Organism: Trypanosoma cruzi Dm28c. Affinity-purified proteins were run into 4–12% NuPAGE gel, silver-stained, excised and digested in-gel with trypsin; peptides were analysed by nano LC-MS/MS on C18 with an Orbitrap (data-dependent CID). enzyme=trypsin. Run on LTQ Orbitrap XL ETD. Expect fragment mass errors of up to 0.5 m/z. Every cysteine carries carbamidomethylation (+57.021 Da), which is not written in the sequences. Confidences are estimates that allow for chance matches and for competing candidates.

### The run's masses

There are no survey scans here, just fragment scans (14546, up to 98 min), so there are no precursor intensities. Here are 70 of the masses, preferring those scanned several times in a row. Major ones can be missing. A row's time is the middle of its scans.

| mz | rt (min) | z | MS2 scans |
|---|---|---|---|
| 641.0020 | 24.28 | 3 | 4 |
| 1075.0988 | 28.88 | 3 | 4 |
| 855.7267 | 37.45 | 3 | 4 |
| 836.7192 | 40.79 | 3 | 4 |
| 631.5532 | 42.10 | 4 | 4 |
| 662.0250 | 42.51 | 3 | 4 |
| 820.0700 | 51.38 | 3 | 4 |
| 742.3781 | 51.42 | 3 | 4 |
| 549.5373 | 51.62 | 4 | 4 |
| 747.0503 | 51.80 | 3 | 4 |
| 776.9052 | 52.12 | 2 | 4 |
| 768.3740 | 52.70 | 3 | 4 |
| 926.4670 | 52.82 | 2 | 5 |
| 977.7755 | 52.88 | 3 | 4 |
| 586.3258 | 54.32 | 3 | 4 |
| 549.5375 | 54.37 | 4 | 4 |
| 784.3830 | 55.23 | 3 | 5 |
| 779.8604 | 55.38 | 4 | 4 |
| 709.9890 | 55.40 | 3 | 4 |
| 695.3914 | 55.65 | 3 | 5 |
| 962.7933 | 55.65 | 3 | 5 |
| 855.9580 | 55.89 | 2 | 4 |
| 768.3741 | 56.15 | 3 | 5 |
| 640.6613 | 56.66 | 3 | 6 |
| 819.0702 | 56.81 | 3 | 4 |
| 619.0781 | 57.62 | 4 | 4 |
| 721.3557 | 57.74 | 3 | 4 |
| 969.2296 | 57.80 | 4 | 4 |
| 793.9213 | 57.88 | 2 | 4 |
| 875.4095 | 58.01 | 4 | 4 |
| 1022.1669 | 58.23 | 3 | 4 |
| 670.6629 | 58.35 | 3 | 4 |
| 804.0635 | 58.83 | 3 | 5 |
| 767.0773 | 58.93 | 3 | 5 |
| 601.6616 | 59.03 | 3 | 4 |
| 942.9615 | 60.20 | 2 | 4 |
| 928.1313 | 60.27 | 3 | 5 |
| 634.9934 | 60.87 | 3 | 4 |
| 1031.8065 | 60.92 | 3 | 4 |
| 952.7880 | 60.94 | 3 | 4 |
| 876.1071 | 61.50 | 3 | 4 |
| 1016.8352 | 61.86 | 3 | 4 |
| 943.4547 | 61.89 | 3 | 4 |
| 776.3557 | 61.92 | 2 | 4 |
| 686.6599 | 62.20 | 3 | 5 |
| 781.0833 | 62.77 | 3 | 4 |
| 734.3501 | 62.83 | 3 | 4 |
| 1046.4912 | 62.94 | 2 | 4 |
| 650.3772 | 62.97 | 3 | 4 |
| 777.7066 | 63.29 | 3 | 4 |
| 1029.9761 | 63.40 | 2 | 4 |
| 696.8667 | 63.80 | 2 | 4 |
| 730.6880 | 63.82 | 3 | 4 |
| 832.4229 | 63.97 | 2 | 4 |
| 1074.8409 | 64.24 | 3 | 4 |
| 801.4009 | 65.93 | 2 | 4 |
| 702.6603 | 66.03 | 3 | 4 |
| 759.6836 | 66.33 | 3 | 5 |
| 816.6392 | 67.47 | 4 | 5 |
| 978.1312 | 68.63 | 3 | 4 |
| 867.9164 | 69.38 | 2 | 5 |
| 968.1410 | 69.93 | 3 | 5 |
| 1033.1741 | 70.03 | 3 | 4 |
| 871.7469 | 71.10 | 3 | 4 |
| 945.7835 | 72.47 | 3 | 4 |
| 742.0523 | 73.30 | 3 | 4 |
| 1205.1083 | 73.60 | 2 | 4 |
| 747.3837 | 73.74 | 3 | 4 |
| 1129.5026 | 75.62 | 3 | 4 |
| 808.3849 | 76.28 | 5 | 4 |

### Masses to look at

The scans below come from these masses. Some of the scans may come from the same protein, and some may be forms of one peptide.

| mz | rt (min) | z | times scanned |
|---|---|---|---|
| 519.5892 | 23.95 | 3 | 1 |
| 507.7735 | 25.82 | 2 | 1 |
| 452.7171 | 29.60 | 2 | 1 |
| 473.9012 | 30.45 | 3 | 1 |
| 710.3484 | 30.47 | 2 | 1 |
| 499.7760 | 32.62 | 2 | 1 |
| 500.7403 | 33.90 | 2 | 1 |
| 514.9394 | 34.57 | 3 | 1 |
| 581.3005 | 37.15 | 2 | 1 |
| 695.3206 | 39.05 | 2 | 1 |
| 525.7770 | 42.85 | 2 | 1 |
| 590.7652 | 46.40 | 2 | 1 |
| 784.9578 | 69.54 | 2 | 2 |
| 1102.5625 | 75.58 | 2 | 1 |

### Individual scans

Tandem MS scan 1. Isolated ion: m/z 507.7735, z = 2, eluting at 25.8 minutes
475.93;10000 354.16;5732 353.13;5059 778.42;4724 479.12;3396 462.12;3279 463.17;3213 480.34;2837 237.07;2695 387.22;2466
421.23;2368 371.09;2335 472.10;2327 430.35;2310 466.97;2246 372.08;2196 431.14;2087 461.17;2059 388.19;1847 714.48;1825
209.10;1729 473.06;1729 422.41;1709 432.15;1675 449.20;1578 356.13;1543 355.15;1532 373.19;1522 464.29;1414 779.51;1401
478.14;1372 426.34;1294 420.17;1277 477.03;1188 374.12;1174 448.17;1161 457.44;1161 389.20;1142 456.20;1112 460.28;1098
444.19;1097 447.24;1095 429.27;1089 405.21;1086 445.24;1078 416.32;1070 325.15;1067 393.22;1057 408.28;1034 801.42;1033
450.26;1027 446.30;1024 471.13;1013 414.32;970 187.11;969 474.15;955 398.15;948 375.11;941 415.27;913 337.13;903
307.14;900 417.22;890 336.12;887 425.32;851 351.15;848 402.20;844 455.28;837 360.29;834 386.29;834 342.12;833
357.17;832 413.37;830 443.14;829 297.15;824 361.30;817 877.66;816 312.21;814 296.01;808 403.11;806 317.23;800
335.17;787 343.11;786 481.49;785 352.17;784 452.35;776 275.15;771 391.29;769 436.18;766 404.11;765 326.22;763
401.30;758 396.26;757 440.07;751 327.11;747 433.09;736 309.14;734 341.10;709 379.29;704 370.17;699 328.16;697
Best hit: HVTEM[Oxidation]LLR
Confidence: good
Other contenders: nothing close
Protein: Flagellar attachment zone protein 1 conserved domain-containing protein (C4B63_24g197, A0A2V2VFP9)
Peak annotations: 209.10 [a2], 237.07 [b2], 401.30 [y3], 449.20 [b4-H2O], 778.42 [y6], 779.51 [y6 iso1]

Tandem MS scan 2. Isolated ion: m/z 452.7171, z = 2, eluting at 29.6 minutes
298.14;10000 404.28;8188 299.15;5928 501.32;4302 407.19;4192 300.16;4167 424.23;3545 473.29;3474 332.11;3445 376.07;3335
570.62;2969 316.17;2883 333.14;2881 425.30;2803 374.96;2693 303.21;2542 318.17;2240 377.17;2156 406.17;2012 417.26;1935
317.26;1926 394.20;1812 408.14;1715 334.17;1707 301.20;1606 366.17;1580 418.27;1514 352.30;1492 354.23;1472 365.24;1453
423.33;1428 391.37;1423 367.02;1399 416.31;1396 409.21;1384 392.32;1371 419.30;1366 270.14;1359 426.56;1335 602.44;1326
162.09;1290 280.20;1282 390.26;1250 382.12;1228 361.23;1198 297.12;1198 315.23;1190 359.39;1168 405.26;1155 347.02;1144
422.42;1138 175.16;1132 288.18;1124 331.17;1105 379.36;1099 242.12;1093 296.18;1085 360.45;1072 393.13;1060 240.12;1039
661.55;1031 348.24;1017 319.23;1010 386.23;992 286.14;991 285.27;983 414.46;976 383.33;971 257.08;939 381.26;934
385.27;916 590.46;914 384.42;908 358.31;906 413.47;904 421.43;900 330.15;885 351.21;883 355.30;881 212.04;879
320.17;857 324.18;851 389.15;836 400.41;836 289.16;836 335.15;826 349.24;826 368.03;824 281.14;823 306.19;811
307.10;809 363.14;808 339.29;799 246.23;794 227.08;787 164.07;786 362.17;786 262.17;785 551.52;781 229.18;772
Best hit: [Gln->pyro-Glu]-QQNFTQR
Confidence: good
Other contenders: nothing close
Protein: Flagellar attachment zone protein 1 conserved domain-containing protein (C4B63_24g197, A0A2V2VFP9)
Peak annotations: 175.16 [y1], 240.12 [b2], 303.21 [y2], 354.23 [b3], 404.28 [y3], 405.26 [y3 iso1], 501.32 [b4], 551.52 [y4], 602.44 [b5]

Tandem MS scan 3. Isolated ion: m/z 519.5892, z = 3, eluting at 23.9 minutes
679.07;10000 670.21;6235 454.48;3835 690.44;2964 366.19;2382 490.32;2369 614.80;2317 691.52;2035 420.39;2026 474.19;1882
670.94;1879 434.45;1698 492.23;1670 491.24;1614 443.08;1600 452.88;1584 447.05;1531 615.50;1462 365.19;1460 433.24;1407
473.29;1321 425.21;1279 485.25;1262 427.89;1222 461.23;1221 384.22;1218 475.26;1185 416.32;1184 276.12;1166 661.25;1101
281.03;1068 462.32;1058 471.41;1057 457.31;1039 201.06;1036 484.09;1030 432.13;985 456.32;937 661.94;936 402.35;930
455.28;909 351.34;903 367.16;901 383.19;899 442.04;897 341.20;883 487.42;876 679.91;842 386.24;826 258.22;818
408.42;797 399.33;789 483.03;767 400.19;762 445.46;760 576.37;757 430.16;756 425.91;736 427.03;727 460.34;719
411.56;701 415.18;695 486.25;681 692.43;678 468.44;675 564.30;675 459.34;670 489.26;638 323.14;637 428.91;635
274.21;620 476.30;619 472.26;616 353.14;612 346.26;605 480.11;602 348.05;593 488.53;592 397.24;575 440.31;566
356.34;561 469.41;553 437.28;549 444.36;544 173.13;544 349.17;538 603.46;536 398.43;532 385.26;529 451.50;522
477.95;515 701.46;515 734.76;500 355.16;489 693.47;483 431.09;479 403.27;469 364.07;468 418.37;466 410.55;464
Best hit: AEQTNHSVSIVDEK
Confidence: firm
Other contenders: nothing close
Protein: Flagellar attachment zone protein 1 conserved domain-containing protein (C4B63_24g197, A0A2V2VFP9)
Peak annotations: 173.13 [a2], 201.06 [b2], 276.12 [y2], 341.20 [b6^2], 430.16 [b4], 434.45 [b8^2], 490.32 [y4], 603.46 [y5], 614.80 [y11^2], 679.07 [y12^2], 690.44 [y6]

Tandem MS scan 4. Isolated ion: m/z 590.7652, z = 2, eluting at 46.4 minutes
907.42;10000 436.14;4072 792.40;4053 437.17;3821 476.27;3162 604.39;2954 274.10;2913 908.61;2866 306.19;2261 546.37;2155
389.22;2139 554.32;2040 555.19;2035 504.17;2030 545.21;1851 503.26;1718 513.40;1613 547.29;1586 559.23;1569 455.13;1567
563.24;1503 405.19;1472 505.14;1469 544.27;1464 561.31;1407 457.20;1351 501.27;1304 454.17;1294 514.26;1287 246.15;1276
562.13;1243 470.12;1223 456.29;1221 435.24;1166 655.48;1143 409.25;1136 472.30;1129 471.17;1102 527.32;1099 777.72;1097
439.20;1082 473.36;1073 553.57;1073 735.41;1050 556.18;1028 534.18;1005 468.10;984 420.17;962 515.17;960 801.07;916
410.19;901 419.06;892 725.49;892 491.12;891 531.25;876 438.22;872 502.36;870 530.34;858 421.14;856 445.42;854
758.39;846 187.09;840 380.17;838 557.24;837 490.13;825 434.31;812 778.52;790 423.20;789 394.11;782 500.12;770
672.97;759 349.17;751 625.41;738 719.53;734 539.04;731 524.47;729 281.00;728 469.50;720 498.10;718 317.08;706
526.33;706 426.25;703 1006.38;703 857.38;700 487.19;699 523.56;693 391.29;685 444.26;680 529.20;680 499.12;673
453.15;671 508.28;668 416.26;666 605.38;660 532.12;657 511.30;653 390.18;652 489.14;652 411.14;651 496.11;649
Best hit: SWDGMQAVMR
Confidence: firm
Other contenders: nothing close
Protein: Flagellar attachment zone protein 1 conserved domain-containing protein (C4B63_24g197, A0A2V2VFP9)
Peak annotations: 246.15 [a2], 274.10 [b2], 306.19 [y2], 389.22 [b3], 390.18 [b3 iso1], 405.19 [y3], 454.17 [y8^2], 476.27 [y4], 559.23 [b5-H2O], 604.39 [y5], 605.38 [y5 iso1], 735.41 [y6], 758.39 [b7-H2O], 792.40 [y7], 857.38 [b8-H2O], 907.42 [y8], 908.61 [y8 iso1], 1006.38 [b9]

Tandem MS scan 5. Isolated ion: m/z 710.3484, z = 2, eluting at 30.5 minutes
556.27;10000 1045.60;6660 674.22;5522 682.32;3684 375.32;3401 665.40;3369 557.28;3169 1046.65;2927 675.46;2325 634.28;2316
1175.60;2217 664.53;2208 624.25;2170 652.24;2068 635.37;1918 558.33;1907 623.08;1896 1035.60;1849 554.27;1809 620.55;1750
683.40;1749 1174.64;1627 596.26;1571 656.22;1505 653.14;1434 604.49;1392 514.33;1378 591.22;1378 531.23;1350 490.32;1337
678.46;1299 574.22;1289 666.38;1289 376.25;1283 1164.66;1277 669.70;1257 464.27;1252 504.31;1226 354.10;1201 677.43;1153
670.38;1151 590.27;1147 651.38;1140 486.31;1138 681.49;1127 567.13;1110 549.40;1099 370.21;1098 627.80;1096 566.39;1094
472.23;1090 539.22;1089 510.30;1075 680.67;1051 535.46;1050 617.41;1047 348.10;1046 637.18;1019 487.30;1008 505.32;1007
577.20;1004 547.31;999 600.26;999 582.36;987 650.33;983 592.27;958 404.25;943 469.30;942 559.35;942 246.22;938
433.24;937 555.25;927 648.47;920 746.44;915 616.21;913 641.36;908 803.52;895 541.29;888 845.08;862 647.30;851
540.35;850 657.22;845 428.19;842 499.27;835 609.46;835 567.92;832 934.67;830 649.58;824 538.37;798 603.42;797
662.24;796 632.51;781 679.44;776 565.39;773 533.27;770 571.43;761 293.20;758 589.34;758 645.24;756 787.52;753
Best hit: VRETMEALDEAR
Confidence: firm
Other contenders: nothing close
Protein: Flagellar attachment zone protein 1 conserved domain-containing protein (C4B63_24g197, A0A2V2VFP9)
Peak annotations: 246.22 [y2], 375.32 [y3], 469.30 [b4-NH3], 486.31 [b4], 490.32 [y4], 589.34 [a5], 603.42 [y5], 617.41 [b5], 746.44 [b6], 803.52 [y7], 1035.60 [y9], 1045.60 [b9], 1046.65 [b9 iso1], 1164.66 [y10], 1174.64 [b10]

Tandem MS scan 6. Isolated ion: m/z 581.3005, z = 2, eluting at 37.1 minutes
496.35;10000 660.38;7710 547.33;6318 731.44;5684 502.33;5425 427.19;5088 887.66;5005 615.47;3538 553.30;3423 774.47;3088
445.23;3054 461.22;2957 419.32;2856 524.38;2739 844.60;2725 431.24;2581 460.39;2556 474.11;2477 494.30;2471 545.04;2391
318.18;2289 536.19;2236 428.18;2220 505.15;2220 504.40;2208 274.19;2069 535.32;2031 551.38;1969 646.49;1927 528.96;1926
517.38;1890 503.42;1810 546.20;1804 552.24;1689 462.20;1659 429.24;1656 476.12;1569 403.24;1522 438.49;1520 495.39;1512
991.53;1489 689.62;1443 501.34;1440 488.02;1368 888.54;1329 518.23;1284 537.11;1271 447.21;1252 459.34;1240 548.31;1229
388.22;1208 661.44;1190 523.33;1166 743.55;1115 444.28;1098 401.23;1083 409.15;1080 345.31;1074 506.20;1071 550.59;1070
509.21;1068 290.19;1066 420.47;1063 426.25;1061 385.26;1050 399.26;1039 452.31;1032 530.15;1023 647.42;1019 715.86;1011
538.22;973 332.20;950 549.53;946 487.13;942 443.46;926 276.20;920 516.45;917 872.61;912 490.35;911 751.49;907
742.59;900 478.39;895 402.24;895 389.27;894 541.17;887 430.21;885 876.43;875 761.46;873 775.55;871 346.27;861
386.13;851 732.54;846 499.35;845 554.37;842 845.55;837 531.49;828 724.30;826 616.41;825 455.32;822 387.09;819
Best hit: AVM[Oxidation]LALQEDR
Confidence: firm
Other contenders: nothing close
Protein: Flagellar attachment zone protein 1 conserved domain-containing protein (C4B63_24g197, A0A2V2VFP9)
Peak annotations: 290.19 [y2 or a3], 318.18 [b3], 401.23 [y3-H2O], 419.32 [y3], 420.47 [y3 iso1], 431.24 [b4], 496.35 [y8^2], 502.33 [b5], 503.42 [b5 iso1], 547.33 [y4], 548.31 [y4 iso1], 615.47 [b6], 616.41 [b6 iso1], 660.38 [y5], 661.44 [y5 iso1], 731.44 [y6], 732.54 [y6 iso1], 743.55 [b7], 844.60 [y7], 845.55 [y7 iso1], 872.61 [b8], 991.53 [y8]

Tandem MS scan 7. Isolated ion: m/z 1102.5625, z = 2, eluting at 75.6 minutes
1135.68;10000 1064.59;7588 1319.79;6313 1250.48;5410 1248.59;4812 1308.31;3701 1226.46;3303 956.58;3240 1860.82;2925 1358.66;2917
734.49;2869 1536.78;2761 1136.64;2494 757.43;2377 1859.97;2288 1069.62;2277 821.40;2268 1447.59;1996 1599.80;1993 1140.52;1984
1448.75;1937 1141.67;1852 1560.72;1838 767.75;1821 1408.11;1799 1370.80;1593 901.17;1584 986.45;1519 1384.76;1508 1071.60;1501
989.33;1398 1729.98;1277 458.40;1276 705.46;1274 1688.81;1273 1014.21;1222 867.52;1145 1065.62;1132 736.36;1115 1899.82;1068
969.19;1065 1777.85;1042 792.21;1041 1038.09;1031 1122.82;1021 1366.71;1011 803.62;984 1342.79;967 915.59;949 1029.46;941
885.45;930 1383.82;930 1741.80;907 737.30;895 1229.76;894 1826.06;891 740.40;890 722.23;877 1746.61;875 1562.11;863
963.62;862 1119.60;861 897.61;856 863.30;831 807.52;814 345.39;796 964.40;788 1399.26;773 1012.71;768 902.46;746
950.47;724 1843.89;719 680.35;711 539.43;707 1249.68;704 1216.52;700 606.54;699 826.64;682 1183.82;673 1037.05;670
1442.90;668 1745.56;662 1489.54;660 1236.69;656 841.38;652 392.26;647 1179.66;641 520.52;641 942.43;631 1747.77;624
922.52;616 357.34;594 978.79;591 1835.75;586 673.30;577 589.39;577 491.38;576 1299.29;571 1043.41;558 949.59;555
Best hit: DVTAEQLQALANESEFLGLR
Confidence: firm
Other contenders: nothing close
Protein: Flagellar attachment zone protein 1 conserved domain-containing protein (C4B63_24g197, A0A2V2VFP9)
Peak annotations: 345.39 [y3], 458.40 [y4], 734.49 [y6], 740.40 [b7-NH3], 757.43 [b7], 821.40 [y7], 867.52 [b8-H2O], 885.45 [b8], 950.47 [y8], 956.58 [b9], 1064.59 [y9], 1065.62 [y9 iso1], 1069.62 [b10], 1135.68 [y10], 1136.64 [y10 iso1], 1140.52 [b11], 1236.69 [b12-H2O], 1248.59 [y11], 1249.68 [y11 iso1], 1319.79 [y12], 1366.71 [b13-NH3], 1383.82 [b13], 1599.80 [b15], 1688.81 [y15], 1859.97 [b17], 1860.82 [b17 iso1]

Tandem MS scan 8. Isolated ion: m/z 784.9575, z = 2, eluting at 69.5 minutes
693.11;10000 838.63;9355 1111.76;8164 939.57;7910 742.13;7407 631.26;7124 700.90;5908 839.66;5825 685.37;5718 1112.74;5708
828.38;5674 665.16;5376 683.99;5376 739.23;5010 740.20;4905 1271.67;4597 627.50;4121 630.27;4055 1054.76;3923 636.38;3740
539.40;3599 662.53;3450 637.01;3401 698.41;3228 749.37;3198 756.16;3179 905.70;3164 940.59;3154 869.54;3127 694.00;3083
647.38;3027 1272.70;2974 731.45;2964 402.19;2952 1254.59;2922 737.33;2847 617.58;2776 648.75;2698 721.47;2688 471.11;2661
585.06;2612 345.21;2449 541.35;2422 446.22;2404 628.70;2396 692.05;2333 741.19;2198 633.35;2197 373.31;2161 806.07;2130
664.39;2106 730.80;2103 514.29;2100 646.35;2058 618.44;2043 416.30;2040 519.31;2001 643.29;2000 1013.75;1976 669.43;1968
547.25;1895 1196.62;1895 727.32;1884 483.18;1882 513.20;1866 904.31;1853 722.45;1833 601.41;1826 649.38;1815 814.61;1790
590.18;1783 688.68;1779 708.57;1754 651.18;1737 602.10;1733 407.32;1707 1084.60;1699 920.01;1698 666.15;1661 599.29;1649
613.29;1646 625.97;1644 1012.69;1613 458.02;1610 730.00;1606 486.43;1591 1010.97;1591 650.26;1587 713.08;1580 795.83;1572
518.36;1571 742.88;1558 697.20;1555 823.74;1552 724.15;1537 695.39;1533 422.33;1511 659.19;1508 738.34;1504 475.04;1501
Best hit: LAICGDTPLAALLIK
Confidence: firm
Other contenders: nothing close
Protein: Flagellar attachment zone protein 1 conserved domain-containing protein (C4B63_24g197, A0A2V2VFP9)
Peak annotations: 373.31 [y3], 486.43 [y4], 539.40 [y5-H2O], 630.27 [b6], 636.38 [y12^2], 693.11 [y13^2], 828.38 [b8], 838.63 [y8], 839.66 [y8 iso1], 939.57 [y9], 940.59 [y9 iso1], 1054.76 [y10], 1111.76 [y11], 1112.74 [y11 iso1], 1196.62 [b12], 1271.67 [y12], 1272.70 [y12 iso1]

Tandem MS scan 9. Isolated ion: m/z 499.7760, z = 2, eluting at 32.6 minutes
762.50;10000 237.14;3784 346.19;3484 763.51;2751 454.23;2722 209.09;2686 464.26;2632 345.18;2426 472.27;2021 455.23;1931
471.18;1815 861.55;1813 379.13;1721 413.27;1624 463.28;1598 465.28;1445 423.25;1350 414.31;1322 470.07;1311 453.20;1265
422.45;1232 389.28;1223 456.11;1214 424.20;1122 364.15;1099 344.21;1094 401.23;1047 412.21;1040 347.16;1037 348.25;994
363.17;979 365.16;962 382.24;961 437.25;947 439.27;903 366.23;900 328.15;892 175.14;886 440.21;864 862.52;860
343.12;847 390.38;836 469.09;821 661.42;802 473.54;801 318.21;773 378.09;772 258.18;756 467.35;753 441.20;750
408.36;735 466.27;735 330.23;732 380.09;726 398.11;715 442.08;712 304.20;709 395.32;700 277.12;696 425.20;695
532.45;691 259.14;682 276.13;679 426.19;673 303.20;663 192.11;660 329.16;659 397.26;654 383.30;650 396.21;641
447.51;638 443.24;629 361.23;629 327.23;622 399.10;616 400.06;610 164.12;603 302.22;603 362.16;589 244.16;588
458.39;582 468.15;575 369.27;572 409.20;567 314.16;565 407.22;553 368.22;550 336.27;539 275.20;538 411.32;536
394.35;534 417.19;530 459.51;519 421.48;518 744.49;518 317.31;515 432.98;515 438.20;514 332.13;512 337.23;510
Relative to scan 1, the neutral mass is about 16.00 Da lighter. Recurring here: scan 1's b2 and y3. Moved by the same mass: scan 1's y6 to 762.50.
Best hit: HVTEMLLR
Confidence: firm
Other contenders: nothing close
Protein: Flagellar attachment zone protein 1 conserved domain-containing protein (C4B63_24g197, A0A2V2VFP9)
Peak annotations: 175.14 [y1], 209.09 [a2], 237.14 [b2], 401.23 [y3], 467.35 [b4], 532.45 [y4], 661.42 [y5], 744.49 [y6-H2O], 762.50 [y6], 763.51 [y6 iso1], 861.55 [y7], 862.52 [y7 iso1]

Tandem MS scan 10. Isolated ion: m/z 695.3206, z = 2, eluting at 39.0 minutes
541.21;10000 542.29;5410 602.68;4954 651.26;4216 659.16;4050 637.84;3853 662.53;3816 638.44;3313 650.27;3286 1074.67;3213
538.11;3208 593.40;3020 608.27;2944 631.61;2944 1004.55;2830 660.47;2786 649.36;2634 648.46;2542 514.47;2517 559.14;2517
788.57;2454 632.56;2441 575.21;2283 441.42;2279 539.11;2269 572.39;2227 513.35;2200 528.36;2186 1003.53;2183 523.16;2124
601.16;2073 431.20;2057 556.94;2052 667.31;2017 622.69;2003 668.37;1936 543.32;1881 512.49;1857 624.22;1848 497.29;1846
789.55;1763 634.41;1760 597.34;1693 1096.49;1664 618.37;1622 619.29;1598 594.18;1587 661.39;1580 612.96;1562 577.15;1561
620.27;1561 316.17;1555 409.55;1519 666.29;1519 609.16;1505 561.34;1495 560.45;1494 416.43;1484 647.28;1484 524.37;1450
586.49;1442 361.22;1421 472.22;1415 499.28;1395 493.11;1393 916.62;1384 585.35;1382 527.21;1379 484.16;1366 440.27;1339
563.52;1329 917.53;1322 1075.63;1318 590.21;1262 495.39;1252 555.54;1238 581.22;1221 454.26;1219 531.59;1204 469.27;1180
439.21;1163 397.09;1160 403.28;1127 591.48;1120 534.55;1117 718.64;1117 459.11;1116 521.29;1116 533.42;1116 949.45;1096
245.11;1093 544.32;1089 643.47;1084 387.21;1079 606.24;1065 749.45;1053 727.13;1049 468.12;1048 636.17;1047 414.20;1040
Best hit: DAEASKDTMFFK
Confidence: firm
Other contenders: nothing close
Protein: Flagellar attachment zone protein 1 conserved domain-containing protein (C4B63_24g197, A0A2V2VFP9)
Peak annotations: 316.17 [b3], 387.21 [b4], 441.42 [y3], 538.11 [y9^2], 572.39 [y4], 585.35 [b6-NH3], 602.68 [y10^2], 637.84 [y11^2], 788.57 [y6], 916.62 [y7], 949.45 [b9], 1003.53 [y8], 1074.67 [y9], 1075.63 [y9 iso1], 1096.49 [b10]

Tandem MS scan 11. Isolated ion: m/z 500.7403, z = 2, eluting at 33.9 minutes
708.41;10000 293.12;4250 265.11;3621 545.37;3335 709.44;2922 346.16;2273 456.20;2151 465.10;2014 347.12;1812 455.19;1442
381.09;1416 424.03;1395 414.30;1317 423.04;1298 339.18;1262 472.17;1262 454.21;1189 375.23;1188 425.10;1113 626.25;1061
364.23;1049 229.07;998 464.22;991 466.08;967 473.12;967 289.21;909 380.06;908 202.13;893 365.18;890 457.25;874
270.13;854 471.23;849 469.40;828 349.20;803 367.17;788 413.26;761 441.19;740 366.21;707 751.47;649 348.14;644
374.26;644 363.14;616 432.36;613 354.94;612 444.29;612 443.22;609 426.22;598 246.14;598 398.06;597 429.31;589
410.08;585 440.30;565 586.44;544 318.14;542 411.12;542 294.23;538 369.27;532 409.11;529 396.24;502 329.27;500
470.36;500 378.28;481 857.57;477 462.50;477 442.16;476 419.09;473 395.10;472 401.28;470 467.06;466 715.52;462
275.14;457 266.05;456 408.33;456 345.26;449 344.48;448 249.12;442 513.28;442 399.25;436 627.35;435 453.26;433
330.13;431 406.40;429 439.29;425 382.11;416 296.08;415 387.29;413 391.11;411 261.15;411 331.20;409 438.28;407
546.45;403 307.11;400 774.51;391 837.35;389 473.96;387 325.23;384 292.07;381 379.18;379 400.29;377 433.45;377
Best hit: YEYGLEAR
Confidence: firm
Other contenders: nothing close
Protein: Flagellar attachment zone protein 1 conserved domain-containing protein (C4B63_24g197, A0A2V2VFP9)
Peak annotations: 246.14 [y2], 265.11 [a2], 275.14 [b2-H2O], 293.12 [b2], 375.23 [y3], 438.28 [b3-H2O], 456.20 [b3], 457.25 [b3 iso1], 513.28 [b4], 545.37 [y5], 546.45 [y5 iso1], 626.25 [b5], 627.35 [b5 iso1], 708.41 [y6], 709.44 [y6 iso1], 837.35 [y7]

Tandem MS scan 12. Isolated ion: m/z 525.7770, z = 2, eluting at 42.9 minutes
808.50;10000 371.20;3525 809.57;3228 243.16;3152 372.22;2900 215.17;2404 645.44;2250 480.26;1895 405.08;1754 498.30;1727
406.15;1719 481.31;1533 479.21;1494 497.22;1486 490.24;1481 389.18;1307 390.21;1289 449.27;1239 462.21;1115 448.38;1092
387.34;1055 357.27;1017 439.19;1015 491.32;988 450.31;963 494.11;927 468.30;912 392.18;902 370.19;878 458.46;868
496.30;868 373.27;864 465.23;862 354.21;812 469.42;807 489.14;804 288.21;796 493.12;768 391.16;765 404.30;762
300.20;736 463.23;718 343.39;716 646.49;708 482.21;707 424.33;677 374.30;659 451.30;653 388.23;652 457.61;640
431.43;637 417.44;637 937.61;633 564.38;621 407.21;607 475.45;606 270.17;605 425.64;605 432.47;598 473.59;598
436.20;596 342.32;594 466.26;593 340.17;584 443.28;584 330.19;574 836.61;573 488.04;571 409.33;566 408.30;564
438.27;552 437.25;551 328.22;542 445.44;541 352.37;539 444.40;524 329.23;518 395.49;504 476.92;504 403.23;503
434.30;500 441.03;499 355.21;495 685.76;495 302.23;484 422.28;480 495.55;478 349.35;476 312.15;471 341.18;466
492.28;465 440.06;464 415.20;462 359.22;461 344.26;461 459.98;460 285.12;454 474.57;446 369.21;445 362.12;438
Best hit: LEYEEVLR
Confidence: good
Other contenders: nothing close
Protein: Flagellar attachment zone protein 1 conserved domain-containing protein (C4B63_24g197, A0A2V2VFP9)
Peak annotations: 215.17 [a2], 243.16 [b2], 288.21 [y2], 387.34 [y3], 645.44 [y5], 646.49 [y5 iso1], 808.50 [y6], 809.57 [y6 iso1], 937.61 [y7]

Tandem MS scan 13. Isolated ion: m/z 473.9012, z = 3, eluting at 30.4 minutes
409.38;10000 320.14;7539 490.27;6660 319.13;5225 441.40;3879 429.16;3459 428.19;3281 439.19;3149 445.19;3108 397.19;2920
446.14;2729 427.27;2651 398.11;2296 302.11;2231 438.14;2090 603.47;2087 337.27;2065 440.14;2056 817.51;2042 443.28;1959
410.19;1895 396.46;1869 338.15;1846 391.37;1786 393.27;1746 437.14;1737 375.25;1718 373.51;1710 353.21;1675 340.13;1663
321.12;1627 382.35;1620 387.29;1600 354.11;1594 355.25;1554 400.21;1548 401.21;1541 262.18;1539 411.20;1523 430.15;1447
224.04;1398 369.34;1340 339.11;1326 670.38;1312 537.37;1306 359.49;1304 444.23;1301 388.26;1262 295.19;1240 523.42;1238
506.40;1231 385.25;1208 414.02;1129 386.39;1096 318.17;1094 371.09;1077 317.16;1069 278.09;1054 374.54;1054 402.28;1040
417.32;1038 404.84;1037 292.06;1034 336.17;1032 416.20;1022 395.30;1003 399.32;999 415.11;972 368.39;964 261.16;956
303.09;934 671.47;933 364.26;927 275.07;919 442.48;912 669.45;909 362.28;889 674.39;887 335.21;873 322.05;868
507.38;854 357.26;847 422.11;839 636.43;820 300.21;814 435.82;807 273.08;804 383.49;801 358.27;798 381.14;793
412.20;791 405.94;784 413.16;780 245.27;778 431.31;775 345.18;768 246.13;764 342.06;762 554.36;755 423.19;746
The same neutral mass as scan 5, at another charge and at about the same time. The peaks in common include that scan's y3, y4 and y5.
Best hit: VRETMEALDEAR
Confidence: firm
Other contenders: nothing close
Protein: Flagellar attachment zone protein 1 conserved domain-containing protein (C4B63_24g197, A0A2V2VFP9)
Peak annotations: 375.25 [y3], 385.25 [b3], 409.38 [b7^2], 490.27 [y4], 523.42 [b9^2], 603.47 [y5], 674.39 [y6], 817.51 [b7]

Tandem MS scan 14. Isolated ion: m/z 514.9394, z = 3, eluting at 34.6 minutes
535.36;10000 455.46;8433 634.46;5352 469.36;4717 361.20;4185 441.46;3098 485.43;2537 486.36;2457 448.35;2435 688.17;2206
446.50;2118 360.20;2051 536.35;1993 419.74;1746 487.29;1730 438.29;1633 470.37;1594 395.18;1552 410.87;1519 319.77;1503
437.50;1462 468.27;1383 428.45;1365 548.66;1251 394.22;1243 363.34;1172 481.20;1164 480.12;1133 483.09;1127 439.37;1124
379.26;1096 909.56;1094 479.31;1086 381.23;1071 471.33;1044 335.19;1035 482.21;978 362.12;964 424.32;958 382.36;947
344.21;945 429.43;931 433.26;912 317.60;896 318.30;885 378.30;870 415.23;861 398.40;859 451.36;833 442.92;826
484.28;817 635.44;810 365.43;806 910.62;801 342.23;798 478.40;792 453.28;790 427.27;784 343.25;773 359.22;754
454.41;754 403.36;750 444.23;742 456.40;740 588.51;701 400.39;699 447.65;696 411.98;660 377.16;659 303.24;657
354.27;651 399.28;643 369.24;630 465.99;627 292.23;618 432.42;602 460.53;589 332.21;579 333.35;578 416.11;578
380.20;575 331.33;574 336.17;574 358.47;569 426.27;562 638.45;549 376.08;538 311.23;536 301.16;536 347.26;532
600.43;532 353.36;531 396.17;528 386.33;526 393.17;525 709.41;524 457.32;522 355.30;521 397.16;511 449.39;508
Best hit: APGRPTESLVSICR
Confidence: firm
Other contenders: nothing close
Protein: Flagellar attachment zone protein 1 conserved domain-containing protein (C4B63_24g197, A0A2V2VFP9)
Peak annotations: 335.19 [y2], 448.35 [y3], 449.39 [y3 iso1], 455.46 [b9^2], 479.31 [b5], 535.36 [y4], 536.35 [y4 iso1], 548.66 [b11^2], 634.46 [y5], 635.44 [y5 iso1], 688.17 [y12^2], 709.41 [b7], 909.56 [b9], 910.62 [b9 iso1]

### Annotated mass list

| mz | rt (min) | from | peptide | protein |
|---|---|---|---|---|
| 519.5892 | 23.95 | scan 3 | AEQTNHSVSIVDEK | Flagellar attachment zone protein 1 conserved domain-containing protein (A0A2V2VFP9) |
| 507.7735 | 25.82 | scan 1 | HVTEM[Oxidation]LLR | Flagellar attachment zone protein 1 conserved domain-containing protein (A0A2V2VFP9) |
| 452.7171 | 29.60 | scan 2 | [Gln->pyro-Glu]-QQNFTQR | Flagellar attachment zone protein 1 conserved domain-containing protein (A0A2V2VFP9) |
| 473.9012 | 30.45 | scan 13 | VRETMEALDEAR | Flagellar attachment zone protein 1 conserved domain-containing protein (A0A2V2VFP9) |
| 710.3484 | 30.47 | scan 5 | VRETMEALDEAR | Flagellar attachment zone protein 1 conserved domain-containing protein (A0A2V2VFP9) |
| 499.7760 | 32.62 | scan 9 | HVTEMLLR | Flagellar attachment zone protein 1 conserved domain-containing protein (A0A2V2VFP9) |
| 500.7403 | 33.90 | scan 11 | YEYGLEAR | Flagellar attachment zone protein 1 conserved domain-containing protein (A0A2V2VFP9) |
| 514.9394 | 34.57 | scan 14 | APGRPTESLVSICR | Flagellar attachment zone protein 1 conserved domain-containing protein (A0A2V2VFP9) |
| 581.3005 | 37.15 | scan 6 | AVM[Oxidation]LALQEDR | Flagellar attachment zone protein 1 conserved domain-containing protein (A0A2V2VFP9) |
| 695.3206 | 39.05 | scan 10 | DAEASKDTMFFK | Flagellar attachment zone protein 1 conserved domain-containing protein (A0A2V2VFP9) |
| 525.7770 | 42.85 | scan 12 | LEYEEVLR | Flagellar attachment zone protein 1 conserved domain-containing protein (A0A2V2VFP9) |
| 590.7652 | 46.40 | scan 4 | SWDGMQAVMR | Flagellar attachment zone protein 1 conserved domain-containing protein (A0A2V2VFP9) |
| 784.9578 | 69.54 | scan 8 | LAICGDTPLAALLIK | Flagellar attachment zone protein 1 conserved domain-containing protein (A0A2V2VFP9) |
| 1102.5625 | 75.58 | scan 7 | DVTAEQLQALANESEFLGLR | Flagellar attachment zone protein 1 conserved domain-containing protein (A0A2V2VFP9) |

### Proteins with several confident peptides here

- Scans 1, 2, 3, 4, 5, 6, 7, 8, 9, 10, 11, 12, 13 and 14: 12 peptides of Flagellar attachment zone protein 1 conserved domain-containing protein (C4B63_24g197, A0A2V2VFP9). These scans cover residues 51-64, 120-131, 147-170, 173-189, 309-335, 342-349, 547-566, 587-594 and 639-646 of its 795 residues.